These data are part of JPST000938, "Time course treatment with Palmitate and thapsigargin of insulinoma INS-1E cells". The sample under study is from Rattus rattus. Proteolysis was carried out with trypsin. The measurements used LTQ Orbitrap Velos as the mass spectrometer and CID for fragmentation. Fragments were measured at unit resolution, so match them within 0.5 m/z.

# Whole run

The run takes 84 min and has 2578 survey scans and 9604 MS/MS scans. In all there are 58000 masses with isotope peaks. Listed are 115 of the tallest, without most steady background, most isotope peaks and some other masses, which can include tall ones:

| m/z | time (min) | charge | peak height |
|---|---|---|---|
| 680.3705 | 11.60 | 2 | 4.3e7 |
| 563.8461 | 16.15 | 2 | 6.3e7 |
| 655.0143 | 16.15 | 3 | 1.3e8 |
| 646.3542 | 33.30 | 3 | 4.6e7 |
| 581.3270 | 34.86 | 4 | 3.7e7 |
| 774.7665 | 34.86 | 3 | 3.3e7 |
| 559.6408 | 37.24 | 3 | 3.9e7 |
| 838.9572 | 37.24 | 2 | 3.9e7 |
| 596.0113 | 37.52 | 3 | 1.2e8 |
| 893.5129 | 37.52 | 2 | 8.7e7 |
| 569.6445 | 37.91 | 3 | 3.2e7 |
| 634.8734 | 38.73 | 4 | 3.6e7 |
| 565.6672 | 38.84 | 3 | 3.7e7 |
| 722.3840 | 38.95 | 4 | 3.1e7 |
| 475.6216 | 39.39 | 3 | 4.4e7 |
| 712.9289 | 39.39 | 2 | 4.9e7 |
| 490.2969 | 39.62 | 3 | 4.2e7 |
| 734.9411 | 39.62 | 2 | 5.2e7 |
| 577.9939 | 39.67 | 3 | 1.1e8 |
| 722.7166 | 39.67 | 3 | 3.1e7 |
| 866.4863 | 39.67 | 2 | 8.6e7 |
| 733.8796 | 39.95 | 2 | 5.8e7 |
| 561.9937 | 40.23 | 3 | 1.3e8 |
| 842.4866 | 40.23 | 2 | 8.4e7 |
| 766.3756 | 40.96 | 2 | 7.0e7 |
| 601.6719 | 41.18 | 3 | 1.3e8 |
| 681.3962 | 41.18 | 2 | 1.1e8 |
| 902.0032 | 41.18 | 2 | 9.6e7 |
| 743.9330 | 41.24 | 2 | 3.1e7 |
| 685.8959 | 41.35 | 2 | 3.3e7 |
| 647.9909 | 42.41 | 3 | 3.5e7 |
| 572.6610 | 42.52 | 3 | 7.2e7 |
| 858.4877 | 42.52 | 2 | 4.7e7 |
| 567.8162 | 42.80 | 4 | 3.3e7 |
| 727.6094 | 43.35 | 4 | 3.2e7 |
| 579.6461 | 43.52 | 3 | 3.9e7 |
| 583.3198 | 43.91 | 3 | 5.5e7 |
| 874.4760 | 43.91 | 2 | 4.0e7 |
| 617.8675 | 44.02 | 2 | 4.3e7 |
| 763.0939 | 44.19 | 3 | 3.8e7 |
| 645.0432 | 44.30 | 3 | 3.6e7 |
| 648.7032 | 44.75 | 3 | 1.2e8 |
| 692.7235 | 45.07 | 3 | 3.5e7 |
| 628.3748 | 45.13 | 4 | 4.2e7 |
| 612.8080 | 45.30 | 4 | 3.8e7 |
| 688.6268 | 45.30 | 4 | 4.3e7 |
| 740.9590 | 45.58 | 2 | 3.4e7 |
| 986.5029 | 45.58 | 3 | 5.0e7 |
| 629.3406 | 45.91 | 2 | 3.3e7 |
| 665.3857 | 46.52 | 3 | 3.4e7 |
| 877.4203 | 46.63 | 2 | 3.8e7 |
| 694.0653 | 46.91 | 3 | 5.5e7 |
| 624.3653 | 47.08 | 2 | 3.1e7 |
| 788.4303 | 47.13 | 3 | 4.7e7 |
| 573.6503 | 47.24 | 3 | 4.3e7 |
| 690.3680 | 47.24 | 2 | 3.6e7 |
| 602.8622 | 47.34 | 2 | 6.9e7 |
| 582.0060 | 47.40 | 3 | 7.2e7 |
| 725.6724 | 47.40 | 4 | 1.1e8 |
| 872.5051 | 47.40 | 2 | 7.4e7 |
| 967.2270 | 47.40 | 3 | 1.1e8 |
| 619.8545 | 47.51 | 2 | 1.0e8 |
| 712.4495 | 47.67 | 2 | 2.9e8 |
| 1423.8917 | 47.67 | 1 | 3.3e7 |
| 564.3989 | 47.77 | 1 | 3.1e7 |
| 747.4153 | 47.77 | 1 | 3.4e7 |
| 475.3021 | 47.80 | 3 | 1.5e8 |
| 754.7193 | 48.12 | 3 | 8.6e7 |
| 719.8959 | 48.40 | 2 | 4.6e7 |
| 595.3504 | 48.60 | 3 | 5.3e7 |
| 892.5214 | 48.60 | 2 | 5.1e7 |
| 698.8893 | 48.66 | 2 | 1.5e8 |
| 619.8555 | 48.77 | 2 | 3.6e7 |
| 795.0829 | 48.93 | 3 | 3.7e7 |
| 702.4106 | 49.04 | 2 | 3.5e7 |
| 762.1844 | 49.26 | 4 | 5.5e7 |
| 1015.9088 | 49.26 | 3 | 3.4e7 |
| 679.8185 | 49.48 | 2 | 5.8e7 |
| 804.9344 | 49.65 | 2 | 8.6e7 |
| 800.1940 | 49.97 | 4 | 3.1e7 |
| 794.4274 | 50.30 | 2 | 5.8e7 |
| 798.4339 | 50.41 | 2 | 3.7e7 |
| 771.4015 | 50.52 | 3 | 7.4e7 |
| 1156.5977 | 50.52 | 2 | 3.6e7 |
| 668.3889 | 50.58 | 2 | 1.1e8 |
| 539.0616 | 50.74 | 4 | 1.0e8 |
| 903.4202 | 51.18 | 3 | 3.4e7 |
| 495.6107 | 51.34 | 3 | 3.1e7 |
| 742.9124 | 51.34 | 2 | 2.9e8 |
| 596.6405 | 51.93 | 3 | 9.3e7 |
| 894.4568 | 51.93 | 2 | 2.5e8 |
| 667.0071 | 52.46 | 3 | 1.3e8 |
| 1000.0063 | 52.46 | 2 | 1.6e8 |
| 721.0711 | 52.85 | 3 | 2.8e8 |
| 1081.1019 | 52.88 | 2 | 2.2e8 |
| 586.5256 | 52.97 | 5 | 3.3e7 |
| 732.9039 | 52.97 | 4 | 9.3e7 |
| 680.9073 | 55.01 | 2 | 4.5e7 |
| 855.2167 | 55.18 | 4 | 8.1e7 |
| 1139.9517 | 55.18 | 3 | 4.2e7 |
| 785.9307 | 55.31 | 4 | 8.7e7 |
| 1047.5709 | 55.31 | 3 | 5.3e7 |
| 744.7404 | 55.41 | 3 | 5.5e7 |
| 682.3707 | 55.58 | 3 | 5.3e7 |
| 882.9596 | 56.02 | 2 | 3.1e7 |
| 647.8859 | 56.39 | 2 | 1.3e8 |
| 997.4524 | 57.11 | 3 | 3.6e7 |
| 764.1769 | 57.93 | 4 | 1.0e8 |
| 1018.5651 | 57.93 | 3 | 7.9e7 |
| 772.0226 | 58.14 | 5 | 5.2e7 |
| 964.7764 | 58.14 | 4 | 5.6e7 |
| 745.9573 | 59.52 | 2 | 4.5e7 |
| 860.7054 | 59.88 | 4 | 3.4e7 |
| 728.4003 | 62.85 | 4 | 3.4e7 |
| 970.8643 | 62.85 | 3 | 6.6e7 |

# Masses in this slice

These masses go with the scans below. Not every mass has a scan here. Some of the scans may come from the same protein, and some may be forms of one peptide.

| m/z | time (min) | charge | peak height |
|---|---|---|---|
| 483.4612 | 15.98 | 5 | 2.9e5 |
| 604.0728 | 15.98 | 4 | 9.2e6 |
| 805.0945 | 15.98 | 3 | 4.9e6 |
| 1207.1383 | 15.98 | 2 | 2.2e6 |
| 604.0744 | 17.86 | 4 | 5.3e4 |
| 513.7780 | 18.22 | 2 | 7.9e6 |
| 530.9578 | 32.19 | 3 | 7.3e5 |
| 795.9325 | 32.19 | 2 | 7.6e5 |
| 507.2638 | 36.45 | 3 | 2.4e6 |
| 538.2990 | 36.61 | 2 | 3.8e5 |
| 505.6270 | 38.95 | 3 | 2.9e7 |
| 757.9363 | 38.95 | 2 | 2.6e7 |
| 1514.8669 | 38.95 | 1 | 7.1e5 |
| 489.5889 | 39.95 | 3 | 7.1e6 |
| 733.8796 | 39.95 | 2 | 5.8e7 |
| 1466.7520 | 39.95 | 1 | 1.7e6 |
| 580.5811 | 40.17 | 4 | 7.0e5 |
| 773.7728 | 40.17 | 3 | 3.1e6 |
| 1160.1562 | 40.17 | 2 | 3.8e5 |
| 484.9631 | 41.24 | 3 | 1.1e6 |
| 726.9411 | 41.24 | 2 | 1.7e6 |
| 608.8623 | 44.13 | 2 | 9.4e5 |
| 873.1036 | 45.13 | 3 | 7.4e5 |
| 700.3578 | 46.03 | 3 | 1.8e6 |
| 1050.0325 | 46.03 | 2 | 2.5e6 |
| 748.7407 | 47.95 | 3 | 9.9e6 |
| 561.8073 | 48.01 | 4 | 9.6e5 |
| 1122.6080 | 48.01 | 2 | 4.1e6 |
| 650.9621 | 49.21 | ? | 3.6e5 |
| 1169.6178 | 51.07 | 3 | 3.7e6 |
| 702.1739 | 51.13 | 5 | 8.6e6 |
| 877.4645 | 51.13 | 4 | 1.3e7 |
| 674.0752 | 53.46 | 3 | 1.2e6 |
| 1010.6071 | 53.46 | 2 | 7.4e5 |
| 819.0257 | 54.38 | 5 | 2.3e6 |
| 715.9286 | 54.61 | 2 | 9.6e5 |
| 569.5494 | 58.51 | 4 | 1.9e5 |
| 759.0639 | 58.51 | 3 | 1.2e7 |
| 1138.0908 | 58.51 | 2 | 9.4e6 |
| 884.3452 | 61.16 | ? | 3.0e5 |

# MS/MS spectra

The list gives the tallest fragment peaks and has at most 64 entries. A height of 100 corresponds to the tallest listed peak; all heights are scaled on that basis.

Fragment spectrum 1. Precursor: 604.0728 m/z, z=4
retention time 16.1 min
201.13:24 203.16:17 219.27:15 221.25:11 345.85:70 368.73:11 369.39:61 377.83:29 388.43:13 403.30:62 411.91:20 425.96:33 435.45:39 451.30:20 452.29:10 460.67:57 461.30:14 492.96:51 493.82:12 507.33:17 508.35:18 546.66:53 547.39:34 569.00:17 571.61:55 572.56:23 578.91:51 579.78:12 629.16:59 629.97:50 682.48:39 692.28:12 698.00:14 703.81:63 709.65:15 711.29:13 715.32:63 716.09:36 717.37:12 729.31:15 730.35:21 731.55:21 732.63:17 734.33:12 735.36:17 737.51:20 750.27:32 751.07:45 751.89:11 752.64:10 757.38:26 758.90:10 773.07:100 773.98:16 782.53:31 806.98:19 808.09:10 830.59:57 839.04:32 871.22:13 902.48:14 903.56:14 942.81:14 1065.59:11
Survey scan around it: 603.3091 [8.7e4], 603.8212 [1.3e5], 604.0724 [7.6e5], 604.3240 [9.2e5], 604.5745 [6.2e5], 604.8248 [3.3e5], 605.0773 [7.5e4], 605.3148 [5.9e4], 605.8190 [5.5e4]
Best hit: [iTRAQ8plex]-K[iTRAQ8plex]IYEDGDDDM[Oxidation]K[iTRAQ8plex]R, probability 99%
Identified fragments: y3++ (377.83); y4++ (435.45); y5++ (492.96); y7++ (578.91); y10++ (782.53); y11++ (839.04); b1 (737.51); b1++ (369.39); b2++ (425.96); b3++ (507.33); b7++ (715.32); b8++ (773.07); b9++ (830.59); a1 (709.65)

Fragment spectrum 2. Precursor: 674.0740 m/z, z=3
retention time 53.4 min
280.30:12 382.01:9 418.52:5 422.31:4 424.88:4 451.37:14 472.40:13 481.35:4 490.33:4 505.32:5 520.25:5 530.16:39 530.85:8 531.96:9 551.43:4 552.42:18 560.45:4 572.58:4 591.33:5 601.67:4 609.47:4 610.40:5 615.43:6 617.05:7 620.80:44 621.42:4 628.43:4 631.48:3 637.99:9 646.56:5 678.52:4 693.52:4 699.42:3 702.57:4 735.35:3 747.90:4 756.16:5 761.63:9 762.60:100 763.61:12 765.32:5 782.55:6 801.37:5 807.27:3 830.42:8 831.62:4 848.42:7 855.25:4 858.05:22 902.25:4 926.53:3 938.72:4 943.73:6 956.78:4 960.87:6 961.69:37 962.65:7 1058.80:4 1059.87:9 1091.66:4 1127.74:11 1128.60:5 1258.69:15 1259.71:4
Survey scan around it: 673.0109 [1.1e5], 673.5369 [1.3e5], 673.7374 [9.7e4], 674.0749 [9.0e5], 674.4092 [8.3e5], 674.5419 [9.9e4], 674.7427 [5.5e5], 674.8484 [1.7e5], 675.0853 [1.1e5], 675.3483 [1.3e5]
Best hit: [iTRAQ8plex]-AELETLPSLPITK[iTRAQ8plex], probability 99%
Identified fragments: y1 (451.37); y2 (552.42); y4 (762.60); y4++ (382.01); y7 (1059.87); b2 (505.32); b5 (848.42); b6 (961.69); b6++ (481.35); b7 (1058.80); b9 (1258.69); b10++ (678.52); b5-H2O (830.42); b6-H2O++ (472.40); b8-H2O (1127.74); b9-H2O++ (620.80); b7++ or y7++ (530.16); y4 13C (763.61); b8-H2O 13C (1128.60); b9 13C (1259.71)

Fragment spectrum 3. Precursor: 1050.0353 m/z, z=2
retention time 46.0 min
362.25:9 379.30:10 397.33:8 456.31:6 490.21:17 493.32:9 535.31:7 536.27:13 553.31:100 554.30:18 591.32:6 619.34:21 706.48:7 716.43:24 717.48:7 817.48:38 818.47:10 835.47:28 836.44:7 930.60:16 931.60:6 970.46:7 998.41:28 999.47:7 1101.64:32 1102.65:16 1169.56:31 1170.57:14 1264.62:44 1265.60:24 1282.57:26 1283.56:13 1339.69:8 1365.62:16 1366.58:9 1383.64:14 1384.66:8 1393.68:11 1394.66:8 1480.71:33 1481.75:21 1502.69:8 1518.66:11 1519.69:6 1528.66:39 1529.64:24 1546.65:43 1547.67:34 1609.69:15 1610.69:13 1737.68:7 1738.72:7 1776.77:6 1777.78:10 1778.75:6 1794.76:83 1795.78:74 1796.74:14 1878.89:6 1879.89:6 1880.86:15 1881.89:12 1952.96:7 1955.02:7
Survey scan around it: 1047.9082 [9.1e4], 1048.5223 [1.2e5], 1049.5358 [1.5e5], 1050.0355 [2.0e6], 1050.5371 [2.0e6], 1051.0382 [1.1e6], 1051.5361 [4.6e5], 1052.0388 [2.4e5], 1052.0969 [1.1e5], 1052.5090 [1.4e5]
Best hit: [iTRAQ8plex]-GQESEYGNITYPPALR, probability 99%
Identified fragments: y4 (456.31); y5 (553.31); y6 (716.43); y7 (817.48); y8 (930.60); y10 (1101.64); y11 (1264.62); y12 (1393.68); y13 (1480.71); y14 (1609.69); y15 (1737.68); b1 (362.25); b2 (490.21); b3 (619.34); b4 (706.48); b5 (835.47); b6 (998.41); b8 (1169.56); b9 (1282.57); b10 (1383.64); b11 (1546.65); y5-H2O (535.31); y5-NH3 (536.27); b10-H2O (1365.62); b11-H2O (1528.66); b14-NH3 (1794.76); a3 (591.32); a6 (970.46); a11 (1518.66); y5 13C (554.30); y6 13C (717.48); b5 13C (836.44); y8 13C (931.60); b6 13C (999.47); y10 13C (1102.65); b8 13C (1170.57); b9 13C (1283.56); b10 13C (1384.66); y12 13C (1394.66); y13 13C (1481.75); b11 13C (1547.67); y14 13C (1610.69); y15 13C (1738.72); b14-NH3 13C (1795.78)

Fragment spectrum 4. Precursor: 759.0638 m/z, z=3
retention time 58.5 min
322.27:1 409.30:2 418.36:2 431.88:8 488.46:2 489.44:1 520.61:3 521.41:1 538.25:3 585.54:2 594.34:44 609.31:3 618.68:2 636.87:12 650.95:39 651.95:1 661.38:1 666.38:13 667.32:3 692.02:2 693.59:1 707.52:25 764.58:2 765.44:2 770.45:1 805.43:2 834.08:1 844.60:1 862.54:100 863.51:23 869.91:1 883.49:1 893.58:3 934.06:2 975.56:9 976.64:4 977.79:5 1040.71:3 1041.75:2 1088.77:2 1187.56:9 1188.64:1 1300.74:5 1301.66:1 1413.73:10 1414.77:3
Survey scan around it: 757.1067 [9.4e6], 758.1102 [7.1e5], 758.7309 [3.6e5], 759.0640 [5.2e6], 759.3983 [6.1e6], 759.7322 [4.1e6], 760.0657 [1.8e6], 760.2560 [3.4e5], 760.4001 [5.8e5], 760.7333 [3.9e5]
Best hit: [iTRAQ8plex]-LAM[Oxidation]QEFM[Oxidation]ILPVGAESFR, probability 99%
Identified fragments: y3 (409.30); y4 (538.25); y5 (609.31); y6 (666.38); y7 (765.44); y8 (862.54); y8++ (431.88); y9 (975.56); y9++ (488.46); y10 (1088.77); b1 (418.36); b5 (893.58); b6 (1040.71); b7 (1187.56); b7++ (594.34); b8 (1300.74); b8++ (650.95); b9 (1413.73); b9++ (707.52); b11++ (805.43); b15++ (977.79); y6 13C (667.32); y8 13C (863.51); y9 13C (976.64); b6 13C (1041.75); b7 13C (1188.64); b8 13C (1301.66); b9 13C (1414.77)

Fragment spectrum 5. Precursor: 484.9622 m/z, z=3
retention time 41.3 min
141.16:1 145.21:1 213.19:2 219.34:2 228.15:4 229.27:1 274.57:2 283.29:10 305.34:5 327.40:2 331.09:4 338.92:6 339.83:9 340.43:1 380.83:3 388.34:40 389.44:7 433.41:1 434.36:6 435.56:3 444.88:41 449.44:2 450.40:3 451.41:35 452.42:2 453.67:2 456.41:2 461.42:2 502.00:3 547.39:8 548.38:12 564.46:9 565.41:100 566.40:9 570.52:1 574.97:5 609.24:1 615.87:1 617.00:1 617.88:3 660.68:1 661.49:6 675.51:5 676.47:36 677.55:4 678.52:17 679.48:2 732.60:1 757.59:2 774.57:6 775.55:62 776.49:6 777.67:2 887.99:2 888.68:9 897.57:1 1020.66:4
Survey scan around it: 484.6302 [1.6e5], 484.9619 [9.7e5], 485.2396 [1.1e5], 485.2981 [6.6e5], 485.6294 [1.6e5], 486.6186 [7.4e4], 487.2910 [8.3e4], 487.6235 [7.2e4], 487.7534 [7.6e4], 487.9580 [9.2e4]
Best hit: [iTRAQ8plex]-EIEVLNK[iTRAQ8plex], probability 85%
Identified fragments: y1 (451.41); y2 (565.41); y2++ (283.29); y3 (678.52); y3++ (339.83); b1 (434.36); b2 (547.39); b3 (676.47); b4 (775.55); b4++ (388.34); b5 (888.68); b5++ (444.88); y2-NH3 (548.38); y3-NH3 (661.49); b4-H2O (757.59); y1 13C (452.42); y2 13C (566.40); b3 13C (677.55); y3 13C (679.48); b4 13C (776.49)

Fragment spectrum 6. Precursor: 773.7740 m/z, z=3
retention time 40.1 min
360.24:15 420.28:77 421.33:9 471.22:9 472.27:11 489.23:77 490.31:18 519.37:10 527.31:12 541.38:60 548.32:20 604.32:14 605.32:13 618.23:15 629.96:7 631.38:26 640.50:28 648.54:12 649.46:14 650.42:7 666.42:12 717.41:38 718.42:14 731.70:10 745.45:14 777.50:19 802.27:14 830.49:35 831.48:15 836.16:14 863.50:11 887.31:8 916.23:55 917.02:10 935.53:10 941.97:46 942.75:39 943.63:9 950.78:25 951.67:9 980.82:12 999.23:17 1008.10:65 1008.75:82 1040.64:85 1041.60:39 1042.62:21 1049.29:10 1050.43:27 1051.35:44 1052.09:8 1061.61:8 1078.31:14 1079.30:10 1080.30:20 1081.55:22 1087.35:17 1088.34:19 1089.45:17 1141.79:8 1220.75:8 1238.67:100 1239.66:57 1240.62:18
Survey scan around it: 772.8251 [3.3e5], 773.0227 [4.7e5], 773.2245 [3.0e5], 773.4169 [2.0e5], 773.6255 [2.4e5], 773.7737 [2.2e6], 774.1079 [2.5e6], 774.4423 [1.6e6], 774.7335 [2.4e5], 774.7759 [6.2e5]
Best hit: [iTRAQ8plex]-DQTK[iTRAQ8plex]PTPLILDEQGR, probability 99%
Identified fragments: y3 (360.24); y4 (489.23); y5 (604.32); y6 (717.41); y7 (830.49); y9 (1040.64); y10 (1141.79); y11 (1238.67); y12++ (836.16); y14++ (950.78); b1 (420.28); b2 (548.32); b3 (649.46); b4 (1081.55); b4++ (541.38); b6++ (640.50); b8++ (745.45); b9++ (802.27); b11++ (916.23); b12++ (980.82); y4-H2O (471.22); y11-H2O (1220.75); b3-H2O (631.38); y8++ or y4-NH3 (472.27); b1 13C (421.33); y4 13C (490.31); b3 13C (650.42); y6 13C (718.42); y7 13C (831.48); y9 13C (1041.60); y11 13C (1239.66)

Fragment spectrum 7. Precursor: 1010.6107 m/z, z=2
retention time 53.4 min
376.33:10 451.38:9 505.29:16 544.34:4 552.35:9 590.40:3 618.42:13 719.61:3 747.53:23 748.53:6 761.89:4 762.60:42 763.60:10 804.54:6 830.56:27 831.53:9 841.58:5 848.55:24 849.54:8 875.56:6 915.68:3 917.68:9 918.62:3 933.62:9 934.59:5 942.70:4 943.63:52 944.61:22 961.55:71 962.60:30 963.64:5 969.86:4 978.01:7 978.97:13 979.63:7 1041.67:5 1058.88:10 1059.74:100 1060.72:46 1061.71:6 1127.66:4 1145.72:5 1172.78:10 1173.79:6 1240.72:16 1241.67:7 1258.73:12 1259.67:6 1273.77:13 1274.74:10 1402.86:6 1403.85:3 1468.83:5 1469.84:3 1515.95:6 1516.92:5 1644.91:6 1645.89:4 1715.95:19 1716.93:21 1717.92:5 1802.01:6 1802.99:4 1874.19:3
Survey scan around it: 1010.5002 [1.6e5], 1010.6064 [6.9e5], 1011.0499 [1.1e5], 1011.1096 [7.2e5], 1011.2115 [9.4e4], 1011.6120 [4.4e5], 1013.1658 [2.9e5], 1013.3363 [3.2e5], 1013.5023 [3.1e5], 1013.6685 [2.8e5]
The same neutral mass as scan 2, in a different charge state and at about the same time. Shared peaks include scan 2's b2, b5, b6, b9, y1, y2, y4 and y7.
Best hit: [iTRAQ8plex]-AELETLPSLPITK[iTRAQ8plex], probability 99%
Identified fragments: y1 (451.38); y2 (552.35); y4 (762.60); y5 (875.56); y7 (1059.74); y8 (1172.78); y9 (1273.77); y10 (1402.86); y11 (1515.95); y12 (1644.91); b1 (376.33); b2 (505.29); b3 (618.42); b4 (747.53); b5 (848.55); b6 (961.55); b8 (1145.72); b9 (1258.73); b11 (1468.83); y7-H2O (1041.67); b5-H2O (830.56); b6-H2O (943.63); b8-H2O (1127.66); b9-H2O (1240.72); a3 (590.40); a4 (719.61); a6 (933.62); b4 13C (748.53); y4 13C (763.60); b5-H2O 13C (831.53); b5 13C (849.54); y7 13C (1060.72); y8 13C (1173.79); b9-H2O 13C (1241.67); b9 13C (1259.67); y9 13C (1274.74); y10 13C (1403.85); b11 13C (1469.84); y11 13C (1516.92); y12 13C (1645.89)

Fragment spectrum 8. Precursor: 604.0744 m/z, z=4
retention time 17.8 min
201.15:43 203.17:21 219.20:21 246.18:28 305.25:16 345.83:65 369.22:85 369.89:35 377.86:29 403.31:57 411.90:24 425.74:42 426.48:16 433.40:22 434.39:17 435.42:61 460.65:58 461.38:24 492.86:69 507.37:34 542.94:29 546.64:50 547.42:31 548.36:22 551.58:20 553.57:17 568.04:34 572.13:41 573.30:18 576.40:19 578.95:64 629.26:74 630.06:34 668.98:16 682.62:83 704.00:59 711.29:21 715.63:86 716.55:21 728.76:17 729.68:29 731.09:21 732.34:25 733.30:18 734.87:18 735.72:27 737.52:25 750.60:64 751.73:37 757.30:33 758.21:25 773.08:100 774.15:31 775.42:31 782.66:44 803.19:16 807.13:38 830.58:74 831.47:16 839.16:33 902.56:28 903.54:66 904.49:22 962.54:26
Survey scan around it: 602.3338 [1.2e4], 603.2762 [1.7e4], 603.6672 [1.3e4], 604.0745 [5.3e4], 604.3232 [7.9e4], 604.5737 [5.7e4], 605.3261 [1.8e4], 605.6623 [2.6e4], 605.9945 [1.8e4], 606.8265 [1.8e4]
The same precursor as scan 1, but 2 min later. Shared peaks include scan 1's b7++, b8++, b9++, y3++, y4++, y7++, y10++ and y11++.
Best hit: [iTRAQ8plex]-K[iTRAQ8plex]IYEDGDDDM[Oxidation]K[iTRAQ8plex]R, probability 99%
Identified fragments: y3++ (377.86); y4++ (435.42); y7++ (578.95); y10++ (782.66); y11++ (839.16); b1 (737.52); b1++ (369.22); b3++ (507.37); b4++ (572.13); b7++ (715.63); b8++ (773.08); b9++ (830.58)

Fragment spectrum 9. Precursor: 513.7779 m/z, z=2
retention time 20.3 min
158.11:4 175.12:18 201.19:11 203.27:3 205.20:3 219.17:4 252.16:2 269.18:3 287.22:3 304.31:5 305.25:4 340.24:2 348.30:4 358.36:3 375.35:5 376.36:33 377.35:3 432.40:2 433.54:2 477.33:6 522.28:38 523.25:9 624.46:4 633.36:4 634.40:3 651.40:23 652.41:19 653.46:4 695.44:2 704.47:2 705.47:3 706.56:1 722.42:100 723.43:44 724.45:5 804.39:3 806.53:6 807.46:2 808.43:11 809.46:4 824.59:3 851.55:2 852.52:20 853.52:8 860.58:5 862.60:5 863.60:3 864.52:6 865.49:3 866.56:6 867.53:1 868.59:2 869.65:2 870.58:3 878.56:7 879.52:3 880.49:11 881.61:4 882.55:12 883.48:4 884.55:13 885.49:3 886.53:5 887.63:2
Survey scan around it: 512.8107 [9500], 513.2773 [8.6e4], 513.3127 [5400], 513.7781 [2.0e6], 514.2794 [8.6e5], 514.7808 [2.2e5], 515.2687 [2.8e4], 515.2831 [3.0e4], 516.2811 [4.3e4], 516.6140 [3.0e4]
Best hit: unidentified

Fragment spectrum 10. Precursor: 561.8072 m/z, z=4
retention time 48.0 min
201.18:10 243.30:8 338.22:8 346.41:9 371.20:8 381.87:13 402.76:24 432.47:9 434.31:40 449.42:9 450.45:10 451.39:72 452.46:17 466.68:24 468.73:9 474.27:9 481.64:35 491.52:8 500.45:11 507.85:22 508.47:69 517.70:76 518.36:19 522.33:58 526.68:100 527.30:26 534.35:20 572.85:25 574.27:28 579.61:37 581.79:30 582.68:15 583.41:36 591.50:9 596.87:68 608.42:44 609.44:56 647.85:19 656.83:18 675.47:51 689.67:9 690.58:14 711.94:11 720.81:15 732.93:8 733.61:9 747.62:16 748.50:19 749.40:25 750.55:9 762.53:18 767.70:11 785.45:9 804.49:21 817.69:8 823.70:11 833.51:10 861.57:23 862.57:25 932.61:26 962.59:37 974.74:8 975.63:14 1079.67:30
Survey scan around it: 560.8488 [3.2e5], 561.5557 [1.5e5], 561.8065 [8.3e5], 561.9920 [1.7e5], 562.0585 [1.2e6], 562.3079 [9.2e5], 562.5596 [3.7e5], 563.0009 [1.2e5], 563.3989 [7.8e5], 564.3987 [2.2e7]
Best hit: [iTRAQ8plex]-EQIEQFIPQM[Oxidation]TAGK[iTRAQ8plex], probability 99%
Identified fragments: y1 (451.39); y2 (508.47); y3 (579.61); y7++ (526.68); y8++ (583.41); y9++ (656.83); y11++ (785.45); b1 (434.31); b3 (675.47); b4 (804.49); b5 (932.61); b6 (1079.67); b7++ (596.87); a2 (534.35); y1 13C (452.46)

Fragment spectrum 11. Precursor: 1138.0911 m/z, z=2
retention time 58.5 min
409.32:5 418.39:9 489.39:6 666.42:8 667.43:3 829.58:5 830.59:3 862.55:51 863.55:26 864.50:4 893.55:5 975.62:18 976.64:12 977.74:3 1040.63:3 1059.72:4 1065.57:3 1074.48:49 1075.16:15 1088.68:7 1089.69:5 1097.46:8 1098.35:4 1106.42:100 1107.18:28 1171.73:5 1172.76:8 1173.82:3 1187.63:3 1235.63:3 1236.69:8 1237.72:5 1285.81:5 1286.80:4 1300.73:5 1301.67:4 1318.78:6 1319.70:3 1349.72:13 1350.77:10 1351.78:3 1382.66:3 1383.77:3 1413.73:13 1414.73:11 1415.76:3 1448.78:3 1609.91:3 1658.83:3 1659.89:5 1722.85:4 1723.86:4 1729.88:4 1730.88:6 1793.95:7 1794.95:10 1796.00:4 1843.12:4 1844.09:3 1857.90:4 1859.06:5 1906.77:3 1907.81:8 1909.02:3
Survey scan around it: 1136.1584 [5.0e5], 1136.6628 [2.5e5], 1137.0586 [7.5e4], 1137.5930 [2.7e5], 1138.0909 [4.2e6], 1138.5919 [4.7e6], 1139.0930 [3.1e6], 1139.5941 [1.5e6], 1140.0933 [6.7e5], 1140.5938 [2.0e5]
The same neutral mass as scan 4, at another charge and at about the same time. Recurring here: that scan's b7, b8, b9, y3, y6, y8, y9 and y10.
Best hit: [iTRAQ8plex]-LAM[Oxidation]QEFM[Oxidation]ILPVGAESFR, probability 99%
Identified fragments: y3 (409.32); y6 (666.42); y8 (862.55); y9 (975.62); y10 (1088.68); y11 (1235.63); y12 (1382.66); y16 (1857.90); b1 (418.39); b2 (489.39); b5 (893.55); b6 (1040.63); b7 (1187.63); b8 (1300.73); b9 (1413.73); b11 (1609.91); y6 13C (667.43); y8 13C (863.55); y9 13C (976.64); y10 13C (1089.69); b8 13C (1301.67); y12 13C (1383.77); b9 13C (1414.73); y16 13C (1859.06)

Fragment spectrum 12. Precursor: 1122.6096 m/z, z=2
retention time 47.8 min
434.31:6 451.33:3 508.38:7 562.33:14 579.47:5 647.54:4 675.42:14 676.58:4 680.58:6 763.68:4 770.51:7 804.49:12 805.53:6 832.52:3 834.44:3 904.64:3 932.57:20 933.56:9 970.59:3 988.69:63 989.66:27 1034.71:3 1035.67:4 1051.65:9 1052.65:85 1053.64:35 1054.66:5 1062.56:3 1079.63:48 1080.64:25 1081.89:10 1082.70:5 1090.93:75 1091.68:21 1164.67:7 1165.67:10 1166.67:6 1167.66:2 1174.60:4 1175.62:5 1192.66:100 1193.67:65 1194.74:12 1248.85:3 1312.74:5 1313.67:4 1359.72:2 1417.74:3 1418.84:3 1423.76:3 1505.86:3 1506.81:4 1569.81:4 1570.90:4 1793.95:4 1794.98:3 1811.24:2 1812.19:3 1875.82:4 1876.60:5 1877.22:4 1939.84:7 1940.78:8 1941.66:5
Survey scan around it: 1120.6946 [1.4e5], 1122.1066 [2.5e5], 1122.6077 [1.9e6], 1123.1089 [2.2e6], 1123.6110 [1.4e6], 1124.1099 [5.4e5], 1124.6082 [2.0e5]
Same neutral mass as scan 10, at another charge and at about the same time. Shared peaks include scan 10's b3, b4, b5, b6, y1, y2 and y3.
Best hit: [iTRAQ8plex]-EQIEQFIPQM[Oxidation]TAGK[iTRAQ8plex], probability 99%
Identified fragments: y1 (451.33); y2 (508.38); y3 (579.47); y4 (680.58); y7 (1052.65); y8 (1165.67); y9 (1312.74); y11 (1569.81); b2 (562.33); b3 (675.42); b4 (804.49); b5 (932.57); b6 (1079.63); b7 (1192.66); b9 (1417.74); y7-H2O (1034.71); y7-NH3 (1035.67); y10-NH3 (1423.76); b6-NH3 (1062.56); b7-H2O (1174.60); b7-NH3 (1175.62); a3 (647.54); a5 (904.64); a6 (1051.65); a7 (1164.67); b3 13C (676.58); b4 13C (805.53); b5 13C (933.56); y7 13C (1053.64); b6 13C (1080.64); y8 13C (1166.67); b7 13C (1193.67); y9 13C (1313.67); b9 13C (1418.84); y11 13C (1570.90)

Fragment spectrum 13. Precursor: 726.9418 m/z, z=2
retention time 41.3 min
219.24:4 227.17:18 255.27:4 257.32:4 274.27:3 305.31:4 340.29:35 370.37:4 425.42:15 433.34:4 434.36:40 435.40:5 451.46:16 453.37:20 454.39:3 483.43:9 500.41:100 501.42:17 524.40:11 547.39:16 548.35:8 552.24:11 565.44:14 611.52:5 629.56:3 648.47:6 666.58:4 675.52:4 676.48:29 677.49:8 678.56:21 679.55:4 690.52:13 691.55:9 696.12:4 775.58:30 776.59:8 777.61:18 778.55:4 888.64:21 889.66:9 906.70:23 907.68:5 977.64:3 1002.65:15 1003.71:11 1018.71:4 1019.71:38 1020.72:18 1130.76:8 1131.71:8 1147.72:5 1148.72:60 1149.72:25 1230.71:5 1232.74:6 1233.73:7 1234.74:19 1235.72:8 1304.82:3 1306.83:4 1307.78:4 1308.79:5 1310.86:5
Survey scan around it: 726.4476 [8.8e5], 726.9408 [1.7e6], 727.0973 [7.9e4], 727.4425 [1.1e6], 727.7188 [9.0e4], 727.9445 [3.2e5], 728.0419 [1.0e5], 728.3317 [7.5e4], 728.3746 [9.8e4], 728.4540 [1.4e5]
The same neutral mass as scan 5, in a different charge state and at about the same time. Shared peaks include scan 5's b1, b2, b3, b4, b5, y1, y2 and y3.
Best hit: [iTRAQ8plex]-EIEVLNK[iTRAQ8plex], probability 90%
Identified fragments: y1 (451.46); y2 (565.44); y3 (678.56); y4 (777.61); y5 (906.70); y6 (1019.71); b1 (434.36); b2 (547.39); b3 (676.48); b4 (775.58); b5 (888.64); b6 (1002.65); y1-H2O (433.34); a3 (648.47); b1 13C (435.40); b3 13C (677.49); y3 13C (679.55); b4 13C (776.59); y4 13C (778.55); y5 13C (907.68); b6 13C (1003.71); y6 13C (1020.72)

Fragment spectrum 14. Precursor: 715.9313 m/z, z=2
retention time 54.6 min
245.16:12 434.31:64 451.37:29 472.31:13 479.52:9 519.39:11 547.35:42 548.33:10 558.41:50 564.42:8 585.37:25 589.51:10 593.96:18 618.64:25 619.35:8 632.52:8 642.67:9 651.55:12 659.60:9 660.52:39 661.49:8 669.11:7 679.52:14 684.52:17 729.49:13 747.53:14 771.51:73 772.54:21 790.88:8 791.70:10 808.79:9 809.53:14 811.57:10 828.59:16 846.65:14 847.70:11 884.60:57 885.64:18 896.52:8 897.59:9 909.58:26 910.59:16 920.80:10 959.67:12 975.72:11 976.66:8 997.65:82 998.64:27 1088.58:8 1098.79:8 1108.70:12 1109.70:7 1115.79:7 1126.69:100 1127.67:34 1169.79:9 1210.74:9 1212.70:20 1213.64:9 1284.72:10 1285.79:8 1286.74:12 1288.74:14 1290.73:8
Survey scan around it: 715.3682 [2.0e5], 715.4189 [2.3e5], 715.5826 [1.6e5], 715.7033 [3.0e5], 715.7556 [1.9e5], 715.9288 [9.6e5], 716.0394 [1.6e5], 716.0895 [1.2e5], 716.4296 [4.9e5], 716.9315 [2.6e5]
Best hit: [iTRAQ8plex]-ELLSVLRAPE, probability 99%
Identified fragments: y2 (245.16); y4 (472.31); y5 (585.37); y6 (684.52); y7 (771.51); y8 (884.60); y9 (997.65); b1 (434.31); b2 (547.35); b3 (660.52); b4 (747.53); b5 (846.65); b6 (959.67); b7 (1115.79); b7++ (558.41); b8++ (593.96); b4-H2O (729.49); b5-H2O (828.59); b7-NH3 (1098.79); b8-NH3 (1169.79); a2 (519.39); a3 (632.52); b2 13C (548.33); b3 13C (661.49); y7 13C (772.54); y8 13C (885.64); y9 13C (998.64)

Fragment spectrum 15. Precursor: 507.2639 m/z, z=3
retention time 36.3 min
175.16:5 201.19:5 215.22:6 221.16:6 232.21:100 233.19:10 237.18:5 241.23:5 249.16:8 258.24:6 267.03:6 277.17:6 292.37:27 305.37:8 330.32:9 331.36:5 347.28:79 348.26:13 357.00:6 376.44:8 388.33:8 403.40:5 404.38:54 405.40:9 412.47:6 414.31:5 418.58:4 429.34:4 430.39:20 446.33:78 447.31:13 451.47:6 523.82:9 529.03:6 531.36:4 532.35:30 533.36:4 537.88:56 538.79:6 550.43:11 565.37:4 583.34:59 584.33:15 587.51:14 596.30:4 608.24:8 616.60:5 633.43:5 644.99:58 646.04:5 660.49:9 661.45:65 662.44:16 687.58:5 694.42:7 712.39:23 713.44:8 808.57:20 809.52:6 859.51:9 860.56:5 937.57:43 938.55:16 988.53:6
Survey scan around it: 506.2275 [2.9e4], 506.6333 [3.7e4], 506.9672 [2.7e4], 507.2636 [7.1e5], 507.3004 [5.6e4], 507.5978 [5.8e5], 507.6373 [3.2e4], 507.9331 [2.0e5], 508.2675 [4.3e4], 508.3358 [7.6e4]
Best hit: [iTRAQ8plex]-VQEFEHVN[Deamidated]GR, probability 99%
Identified fragments: y1 (175.16); y2 (232.21); y3 (347.28); y4 (446.33); y5 (583.34); y5++ (292.37); y6 (712.39); y7 (859.51); y7++ (430.39); y8 (988.53); b1 (404.38); b2 (532.35); b3 (661.45); b4 (808.57); b5 (937.57); b6++ (537.88); b7++ (587.51); b8++ (644.99); y2-NH3 (215.22); y4-NH3 (429.34); y6-H2O (694.42); a1 (376.44); a3 (633.43); y8+++ or y3-NH3 (330.32); b1 13C (405.40); y4 13C (447.31); b2 13C (533.36); y5 13C (584.33); b3 13C (662.44); y6 13C (713.44); b4 13C (809.52); y7 13C (860.56); b5 13C (938.55)

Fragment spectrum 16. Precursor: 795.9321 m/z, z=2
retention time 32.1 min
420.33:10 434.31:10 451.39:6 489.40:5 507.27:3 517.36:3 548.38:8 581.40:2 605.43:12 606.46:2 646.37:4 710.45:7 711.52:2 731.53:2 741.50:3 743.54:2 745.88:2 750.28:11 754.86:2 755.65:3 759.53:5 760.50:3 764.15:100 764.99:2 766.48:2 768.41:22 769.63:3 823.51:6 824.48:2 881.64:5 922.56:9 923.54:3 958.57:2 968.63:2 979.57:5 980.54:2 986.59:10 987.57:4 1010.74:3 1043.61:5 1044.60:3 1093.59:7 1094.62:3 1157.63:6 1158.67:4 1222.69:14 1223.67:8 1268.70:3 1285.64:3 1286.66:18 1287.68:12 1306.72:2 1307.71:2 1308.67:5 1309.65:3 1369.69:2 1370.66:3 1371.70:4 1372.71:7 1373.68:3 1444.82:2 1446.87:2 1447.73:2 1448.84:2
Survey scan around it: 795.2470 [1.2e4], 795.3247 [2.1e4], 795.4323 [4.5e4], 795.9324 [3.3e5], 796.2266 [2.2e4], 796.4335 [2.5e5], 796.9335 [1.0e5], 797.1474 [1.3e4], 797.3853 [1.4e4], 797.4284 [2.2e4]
Best hit: [iTRAQ8plex]-EM[Oxidation]ELYGPK[iTRAQ8plex], probability 99%
Identified fragments: y1 (451.39); y2 (548.38); y3 (605.43); y4 (768.41); y5 (881.64); y6 (1010.74); y7 (1157.63); b1 (434.31); b2 (581.40); b3 (710.45); b4 (823.51); b5 (986.59); b6 (1043.61); b5-H2O (968.63); y3 13C (606.46); b3 13C (711.52); b4 13C (824.48); b5 13C (987.57); b6 13C (1044.60); y7 13C (1158.67)

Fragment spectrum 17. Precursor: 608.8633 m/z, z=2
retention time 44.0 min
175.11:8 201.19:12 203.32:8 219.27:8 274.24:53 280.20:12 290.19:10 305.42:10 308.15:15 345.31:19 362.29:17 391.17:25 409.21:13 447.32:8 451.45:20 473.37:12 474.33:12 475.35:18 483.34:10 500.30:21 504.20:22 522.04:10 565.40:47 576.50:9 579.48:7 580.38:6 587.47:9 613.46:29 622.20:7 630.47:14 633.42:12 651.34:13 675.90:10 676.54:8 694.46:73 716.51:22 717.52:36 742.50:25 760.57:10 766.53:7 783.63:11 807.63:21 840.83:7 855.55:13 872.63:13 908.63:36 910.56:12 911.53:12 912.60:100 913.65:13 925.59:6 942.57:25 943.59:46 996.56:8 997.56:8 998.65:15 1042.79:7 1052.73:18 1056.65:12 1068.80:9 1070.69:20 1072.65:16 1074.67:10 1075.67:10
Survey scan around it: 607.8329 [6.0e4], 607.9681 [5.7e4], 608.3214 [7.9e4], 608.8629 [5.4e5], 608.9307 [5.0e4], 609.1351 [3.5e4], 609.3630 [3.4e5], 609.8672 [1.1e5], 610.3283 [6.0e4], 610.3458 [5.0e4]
Best hit: [iTRAQ8plex]-GIEIPEVR, probability 99%
Identified fragments: y1 (175.11); y2 (274.24); y4 (500.30); y5 (613.46); y6 (742.50); y7 (855.55); b1 (362.29); b2 (475.35); b4 (717.52); b6 (943.59); b7 (1042.79); y4-NH3 (483.34); b6-H2O (925.59); a2 (447.32); a3 (576.50)

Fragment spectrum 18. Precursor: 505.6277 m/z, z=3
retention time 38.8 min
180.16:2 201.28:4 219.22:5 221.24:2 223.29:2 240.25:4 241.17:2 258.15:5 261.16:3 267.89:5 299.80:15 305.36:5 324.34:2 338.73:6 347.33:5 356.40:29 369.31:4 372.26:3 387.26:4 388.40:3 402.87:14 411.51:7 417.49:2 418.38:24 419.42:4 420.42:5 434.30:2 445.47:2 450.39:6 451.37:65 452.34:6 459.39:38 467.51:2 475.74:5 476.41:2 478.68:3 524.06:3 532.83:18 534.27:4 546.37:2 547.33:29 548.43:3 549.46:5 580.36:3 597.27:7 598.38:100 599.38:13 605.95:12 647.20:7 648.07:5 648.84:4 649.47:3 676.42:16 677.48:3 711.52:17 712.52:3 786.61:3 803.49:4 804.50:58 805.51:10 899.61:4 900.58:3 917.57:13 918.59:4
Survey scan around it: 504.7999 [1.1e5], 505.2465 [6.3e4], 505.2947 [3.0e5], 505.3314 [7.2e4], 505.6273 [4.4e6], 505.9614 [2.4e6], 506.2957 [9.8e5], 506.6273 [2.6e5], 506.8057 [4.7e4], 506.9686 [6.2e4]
Best hit: [iTRAQ8plex]-LEEQLM[Oxidation]K[iTRAQ8plex], probability 99%
Identified fragments: y1 (451.37); y2 (598.38); y2++ (299.80); y3 (711.52); y3++ (356.40); y4++ (420.42); y6++ (549.46); b1 (418.38); b2 (547.33); b3 (676.42); b4 (804.50); b4++ (402.87); b5 (917.57); b5++ (459.39); b6++ (532.83); y1-NH3 (434.30); y2-H2O (580.36); b1 13C (419.42); y1 13C (452.34); b2 13C (548.43); y2 13C (599.38); b3 13C (677.48); y3 13C (712.52); b4 13C (805.51); b5 13C (918.59)

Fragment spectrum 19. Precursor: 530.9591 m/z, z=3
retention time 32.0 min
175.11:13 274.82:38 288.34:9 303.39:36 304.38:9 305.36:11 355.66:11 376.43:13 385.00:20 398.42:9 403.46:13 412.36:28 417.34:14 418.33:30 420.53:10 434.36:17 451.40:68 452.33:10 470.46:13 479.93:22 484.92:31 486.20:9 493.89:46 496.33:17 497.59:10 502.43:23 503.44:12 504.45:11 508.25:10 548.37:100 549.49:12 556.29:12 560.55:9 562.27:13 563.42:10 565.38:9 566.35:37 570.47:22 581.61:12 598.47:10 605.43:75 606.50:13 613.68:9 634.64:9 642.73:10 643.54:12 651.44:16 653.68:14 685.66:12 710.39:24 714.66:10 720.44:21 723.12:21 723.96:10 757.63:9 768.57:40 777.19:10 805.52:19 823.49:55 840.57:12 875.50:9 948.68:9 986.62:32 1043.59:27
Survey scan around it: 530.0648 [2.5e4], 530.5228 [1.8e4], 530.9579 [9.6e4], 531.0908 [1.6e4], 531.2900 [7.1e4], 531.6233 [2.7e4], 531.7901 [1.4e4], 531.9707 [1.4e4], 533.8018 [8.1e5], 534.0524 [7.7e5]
Same neutral mass as scan 16, in a different charge state and at about the same time. The peaks in common include that scan's b3, b4, b5, b6, y1, y2, y3 and y4.
Best hit: [iTRAQ8plex]-EM[Oxidation]ELYGPK[iTRAQ8plex], probability 99%
Identified fragments: y1 (451.40); y2 (548.37); y2++ (274.82); y3 (605.43); y3++ (303.39); y4 (768.57); y4++ (385.00); b1 (434.36); b3 (710.39); b4 (823.49); b4++ (412.36); b5 (986.62); b5++ (493.89); b6 (1043.59); b4-H2O (805.52); b4-H2O++ (403.46); b5-H2O++ (484.92); y1 13C (452.33); y2 13C (549.49); y3 13C (606.50)

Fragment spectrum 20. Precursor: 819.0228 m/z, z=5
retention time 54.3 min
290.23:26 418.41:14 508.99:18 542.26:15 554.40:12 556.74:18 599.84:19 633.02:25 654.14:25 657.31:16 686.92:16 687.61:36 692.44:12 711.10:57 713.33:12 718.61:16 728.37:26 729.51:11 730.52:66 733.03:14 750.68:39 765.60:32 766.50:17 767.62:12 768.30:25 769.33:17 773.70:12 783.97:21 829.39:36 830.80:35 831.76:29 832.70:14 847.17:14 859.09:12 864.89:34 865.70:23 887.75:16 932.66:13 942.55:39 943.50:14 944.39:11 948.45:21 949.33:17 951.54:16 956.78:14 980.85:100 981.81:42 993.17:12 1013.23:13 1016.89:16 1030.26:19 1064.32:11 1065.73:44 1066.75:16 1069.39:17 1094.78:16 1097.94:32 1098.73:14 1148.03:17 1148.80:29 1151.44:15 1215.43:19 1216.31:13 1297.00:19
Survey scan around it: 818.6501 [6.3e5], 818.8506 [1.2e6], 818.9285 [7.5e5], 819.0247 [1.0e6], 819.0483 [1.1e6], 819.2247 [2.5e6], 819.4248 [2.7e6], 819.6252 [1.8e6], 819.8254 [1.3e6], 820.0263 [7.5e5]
Best hit: [iTRAQ8plex]-YSPLHNVK[iTRAQ8plex]LPEADDIQYPSM[Oxidation]LLLTADHDDR, probability 99%
Identified fragments: y2 (290.23); y4 (542.26); y5 (657.31); y6 (728.37); y7 (829.39); y8 (942.55); y13++ (750.68); y23+++ (993.17); b4 (765.60); b6++ (508.99); b15++ (1151.44); b16++ (1215.43); b17++ (1297.00); b17+++ (864.89); b14++ or y19-NH3++ (1094.78); y6 13C (729.51); b4 13C (766.50); y8 13C (943.50)

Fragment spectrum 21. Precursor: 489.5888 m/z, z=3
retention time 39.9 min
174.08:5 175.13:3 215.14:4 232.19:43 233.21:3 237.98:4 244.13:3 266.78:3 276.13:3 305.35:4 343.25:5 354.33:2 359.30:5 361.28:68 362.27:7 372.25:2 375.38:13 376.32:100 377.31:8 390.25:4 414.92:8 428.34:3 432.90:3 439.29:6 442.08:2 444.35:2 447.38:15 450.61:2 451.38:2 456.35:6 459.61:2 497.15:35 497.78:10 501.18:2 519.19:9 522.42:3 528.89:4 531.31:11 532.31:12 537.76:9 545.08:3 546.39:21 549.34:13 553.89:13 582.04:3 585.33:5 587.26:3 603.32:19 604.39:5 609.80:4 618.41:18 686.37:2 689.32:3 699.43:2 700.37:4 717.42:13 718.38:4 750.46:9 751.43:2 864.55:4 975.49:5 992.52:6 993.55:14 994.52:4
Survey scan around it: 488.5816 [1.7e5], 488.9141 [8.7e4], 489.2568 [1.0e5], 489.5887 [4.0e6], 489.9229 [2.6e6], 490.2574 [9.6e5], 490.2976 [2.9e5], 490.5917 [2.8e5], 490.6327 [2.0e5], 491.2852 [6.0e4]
Best hit: [iTRAQ8plex]-AVGW[Dioxidation]NELEGR, probability 90%
Identified fragments: y2 (232.19); y3 (361.28); y5 (603.32); y6 (717.42); y6++ (359.30); y8 (992.52); y9++ (546.39); b1 (376.32); b3 (532.31); b4 (750.46); b5 (864.55); b5++ (432.90); b6 (993.55); b7++ (553.89); b8++ (618.41); y2-NH3 (215.14); y3-H2O (343.25); y4-H2O (456.35); y5-H2O (585.33); y6-H2O (699.43); a2 (447.38); b6++ or y8++ (497.15); y3 13C (362.27); b1 13C (377.31); y5 13C (604.39); y6 13C (718.38); b4 13C (751.43); b6 13C (994.52)

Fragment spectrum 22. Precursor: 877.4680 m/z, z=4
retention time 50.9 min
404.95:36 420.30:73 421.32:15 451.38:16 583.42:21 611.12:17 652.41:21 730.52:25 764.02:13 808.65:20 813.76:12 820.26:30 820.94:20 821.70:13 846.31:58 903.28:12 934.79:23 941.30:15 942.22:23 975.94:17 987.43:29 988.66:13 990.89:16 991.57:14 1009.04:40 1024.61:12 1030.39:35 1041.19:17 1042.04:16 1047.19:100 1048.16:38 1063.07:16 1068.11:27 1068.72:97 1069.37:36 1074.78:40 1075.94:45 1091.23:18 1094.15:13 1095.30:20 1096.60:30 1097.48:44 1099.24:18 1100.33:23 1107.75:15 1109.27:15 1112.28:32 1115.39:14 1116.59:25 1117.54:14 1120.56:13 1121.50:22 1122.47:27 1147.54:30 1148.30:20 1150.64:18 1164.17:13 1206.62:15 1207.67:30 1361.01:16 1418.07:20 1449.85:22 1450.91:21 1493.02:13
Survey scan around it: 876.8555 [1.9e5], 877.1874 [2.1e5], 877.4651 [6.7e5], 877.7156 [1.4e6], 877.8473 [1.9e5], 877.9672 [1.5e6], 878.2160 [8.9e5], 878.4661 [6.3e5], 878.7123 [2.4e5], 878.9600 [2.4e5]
Best hit: [iTRAQ8plex]-DYFEQYGK[iTRAQ8plex]IEVIEIM[Oxidation]TDRGSGK[iTRAQ8plex], probability 99%
Identified fragments: y1 (451.38); y4 (652.41); y5 (808.65); y5++ (404.95); y7 (1024.61); y11++ (764.02); y12++ (813.76); y14++ (934.79); y20+++ (975.94); b1 (420.30); b2 (583.42); b3 (730.52); b5 (987.43); b6 (1150.64); b7 (1207.67); b13++ (1112.28); b1 13C (421.32)

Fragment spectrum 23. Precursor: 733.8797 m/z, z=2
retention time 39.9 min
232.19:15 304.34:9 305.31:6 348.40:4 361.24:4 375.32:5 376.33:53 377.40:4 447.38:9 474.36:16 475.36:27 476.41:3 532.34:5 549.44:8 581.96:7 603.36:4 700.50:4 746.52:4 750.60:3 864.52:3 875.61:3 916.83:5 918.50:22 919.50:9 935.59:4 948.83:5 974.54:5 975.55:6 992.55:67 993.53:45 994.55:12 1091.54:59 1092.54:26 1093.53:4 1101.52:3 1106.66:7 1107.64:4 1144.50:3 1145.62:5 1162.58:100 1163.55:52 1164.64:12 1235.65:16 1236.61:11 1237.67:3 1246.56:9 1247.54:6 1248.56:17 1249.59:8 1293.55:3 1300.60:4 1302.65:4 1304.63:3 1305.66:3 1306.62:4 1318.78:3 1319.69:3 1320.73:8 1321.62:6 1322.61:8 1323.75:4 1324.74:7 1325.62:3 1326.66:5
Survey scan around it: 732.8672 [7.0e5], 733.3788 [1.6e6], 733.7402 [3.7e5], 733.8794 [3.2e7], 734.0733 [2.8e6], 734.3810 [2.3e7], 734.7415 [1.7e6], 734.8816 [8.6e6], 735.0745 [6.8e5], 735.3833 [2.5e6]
Same neutral mass as scan 21, at another charge and at about the same time. The peaks in common include scan 21's b1, b3, b4, b5, y2, y3, y5 and y8.
Best hit: [iTRAQ8plex]-AVGW[Dioxidation]NELEGR, probability 90%
Identified fragments: y2 (232.19); y3 (361.24); y4 (474.36); y5 (603.36); y7 (935.59); y8 (992.55); y9 (1091.54); b1 (376.33); b2 (475.36); b3 (532.34); b4 (750.60); b5 (864.52); b7 (1106.66); b8 (1235.65); y7-NH3 (918.50); y8-H2O (974.54); a1 (348.40); a2 (447.38); b1 13C (377.40); b2 13C (476.41); y7-NH3 13C (919.50); y9 13C (1092.54); b7 13C (1107.64); b8 13C (1236.61)

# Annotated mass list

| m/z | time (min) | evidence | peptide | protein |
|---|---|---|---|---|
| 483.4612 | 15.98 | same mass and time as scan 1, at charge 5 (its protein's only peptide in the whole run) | [iTRAQ8plex]-K[iTRAQ8plex]IYEDGDDDM[Oxidation]K[iTRAQ8plex]R | Cacybp (rests on one peptide) |
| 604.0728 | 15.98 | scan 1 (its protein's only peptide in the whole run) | [iTRAQ8plex]-K[iTRAQ8plex]IYEDGDDDM[Oxidation]K[iTRAQ8plex]R | Cacybp (rests on one peptide) |
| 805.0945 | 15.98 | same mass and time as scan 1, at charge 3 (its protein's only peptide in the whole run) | [iTRAQ8plex]-K[iTRAQ8plex]IYEDGDDDM[Oxidation]K[iTRAQ8plex]R | Cacybp (rests on one peptide) |
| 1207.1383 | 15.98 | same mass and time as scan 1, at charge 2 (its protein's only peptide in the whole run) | [iTRAQ8plex]-K[iTRAQ8plex]IYEDGDDDM[Oxidation]K[iTRAQ8plex]R | Cacybp (rests on one peptide) |
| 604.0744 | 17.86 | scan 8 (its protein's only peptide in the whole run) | [iTRAQ8plex]-K[iTRAQ8plex]IYEDGDDDM[Oxidation]K[iTRAQ8plex]R | Cacybp (rests on one peptide) |
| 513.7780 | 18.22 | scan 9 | no label | - |
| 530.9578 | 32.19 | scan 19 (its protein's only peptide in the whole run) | [iTRAQ8plex]-EM[Oxidation]ELYGPK[iTRAQ8plex] | Cbx8 (rests on one peptide) |
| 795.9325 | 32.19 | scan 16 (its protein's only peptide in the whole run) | [iTRAQ8plex]-EM[Oxidation]ELYGPK[iTRAQ8plex] | Cbx8 (rests on one peptide) |
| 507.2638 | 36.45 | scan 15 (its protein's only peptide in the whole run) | [iTRAQ8plex]-VQEFEHVN[Deamidated]GR | Chd4 (rests on one peptide) |
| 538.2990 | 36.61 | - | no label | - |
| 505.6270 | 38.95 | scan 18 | [iTRAQ8plex]-LEEQLM[Oxidation]K[iTRAQ8plex] | Top1 |
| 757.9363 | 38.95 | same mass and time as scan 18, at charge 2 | [iTRAQ8plex]-LEEQLM[Oxidation]K[iTRAQ8plex] | Top1 |
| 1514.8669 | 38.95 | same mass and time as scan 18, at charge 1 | [iTRAQ8plex]-LEEQLM[Oxidation]K[iTRAQ8plex] | Top1 |
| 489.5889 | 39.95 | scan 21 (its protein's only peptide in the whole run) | [iTRAQ8plex]-AVGW[Dioxidation]NELEGR | Pcbd1 (rests on one peptide) |
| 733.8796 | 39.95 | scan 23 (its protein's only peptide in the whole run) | [iTRAQ8plex]-AVGW[Dioxidation]NELEGR | Pcbd1 (rests on one peptide) |
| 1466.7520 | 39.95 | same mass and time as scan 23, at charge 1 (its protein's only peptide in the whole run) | [iTRAQ8plex]-AVGW[Dioxidation]NELEGR | Pcbd1 (rests on one peptide) |
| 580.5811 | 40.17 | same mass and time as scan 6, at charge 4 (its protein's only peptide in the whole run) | [iTRAQ8plex]-DQTK[iTRAQ8plex]PTPLILDEQGR | Prpf3 (rests on one peptide) |
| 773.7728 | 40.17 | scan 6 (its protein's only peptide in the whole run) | [iTRAQ8plex]-DQTK[iTRAQ8plex]PTPLILDEQGR | Prpf3 (rests on one peptide) |
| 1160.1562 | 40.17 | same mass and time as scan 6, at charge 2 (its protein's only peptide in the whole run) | [iTRAQ8plex]-DQTK[iTRAQ8plex]PTPLILDEQGR | Prpf3 (rests on one peptide) |
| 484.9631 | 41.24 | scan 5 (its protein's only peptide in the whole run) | [iTRAQ8plex]-EIEVLNK[iTRAQ8plex] | Ola1 (rests on one peptide) |
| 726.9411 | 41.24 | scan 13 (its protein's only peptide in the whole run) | [iTRAQ8plex]-EIEVLNK[iTRAQ8plex] | Ola1 (rests on one peptide) |
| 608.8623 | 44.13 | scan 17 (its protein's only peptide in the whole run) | [iTRAQ8plex]-GIEIPEVR | Dld (rests on one peptide) |
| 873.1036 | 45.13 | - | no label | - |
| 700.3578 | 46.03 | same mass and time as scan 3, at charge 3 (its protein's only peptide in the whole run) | [iTRAQ8plex]-GQESEYGNITYPPALR | Ptpn6 (rests on one peptide) |
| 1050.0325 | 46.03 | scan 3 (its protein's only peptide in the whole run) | [iTRAQ8plex]-GQESEYGNITYPPALR | Ptpn6 (rests on one peptide) |
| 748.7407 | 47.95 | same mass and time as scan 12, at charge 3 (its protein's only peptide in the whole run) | [iTRAQ8plex]-EQIEQFIPQM[Oxidation]TAGK[iTRAQ8plex] | Acadl (rests on one peptide) |
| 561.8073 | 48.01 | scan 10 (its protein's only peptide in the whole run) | [iTRAQ8plex]-EQIEQFIPQM[Oxidation]TAGK[iTRAQ8plex] | Acadl (rests on one peptide) |
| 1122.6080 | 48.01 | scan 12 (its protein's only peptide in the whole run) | [iTRAQ8plex]-EQIEQFIPQM[Oxidation]TAGK[iTRAQ8plex] | Acadl (rests on one peptide) |
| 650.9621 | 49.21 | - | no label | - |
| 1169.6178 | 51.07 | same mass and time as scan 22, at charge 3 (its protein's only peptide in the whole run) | [iTRAQ8plex]-DYFEQYGK[iTRAQ8plex]IEVIEIM[Oxidation]TDRGSGK[iTRAQ8plex] | Hnrnpa1 (rests on one peptide) |
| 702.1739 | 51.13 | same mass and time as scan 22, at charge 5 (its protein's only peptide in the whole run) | [iTRAQ8plex]-DYFEQYGK[iTRAQ8plex]IEVIEIM[Oxidation]TDRGSGK[iTRAQ8plex] | Hnrnpa1 (rests on one peptide) |
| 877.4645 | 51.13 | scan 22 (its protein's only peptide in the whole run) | [iTRAQ8plex]-DYFEQYGK[iTRAQ8plex]IEVIEIM[Oxidation]TDRGSGK[iTRAQ8plex] | Hnrnpa1 (rests on one peptide) |
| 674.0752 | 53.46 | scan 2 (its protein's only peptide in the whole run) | [iTRAQ8plex]-AELETLPSLPITK[iTRAQ8plex] | Papss2 (rests on one peptide) |
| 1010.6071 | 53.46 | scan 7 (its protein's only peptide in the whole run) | [iTRAQ8plex]-AELETLPSLPITK[iTRAQ8plex] | Papss2 (rests on one peptide) |
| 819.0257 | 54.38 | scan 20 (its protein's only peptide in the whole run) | [iTRAQ8plex]-YSPLHNVK[iTRAQ8plex]LPEADDIQYPSM[Oxidation]LLLTADHDDR | Prep (rests on one peptide) |
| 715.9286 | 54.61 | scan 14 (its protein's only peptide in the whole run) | [iTRAQ8plex]-ELLSVLRAPE | Pmf1 (rests on one peptide) |
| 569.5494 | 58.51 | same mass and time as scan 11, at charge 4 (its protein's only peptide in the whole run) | [iTRAQ8plex]-LAM[Oxidation]QEFM[Oxidation]ILPVGAESFR | Eno2 (rests on one peptide) |
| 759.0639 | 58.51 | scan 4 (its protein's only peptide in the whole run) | [iTRAQ8plex]-LAM[Oxidation]QEFM[Oxidation]ILPVGAESFR | Eno2 (rests on one peptide) |
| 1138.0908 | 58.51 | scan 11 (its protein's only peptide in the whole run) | [iTRAQ8plex]-LAM[Oxidation]QEFM[Oxidation]ILPVGAESFR | Eno2 (rests on one peptide) |
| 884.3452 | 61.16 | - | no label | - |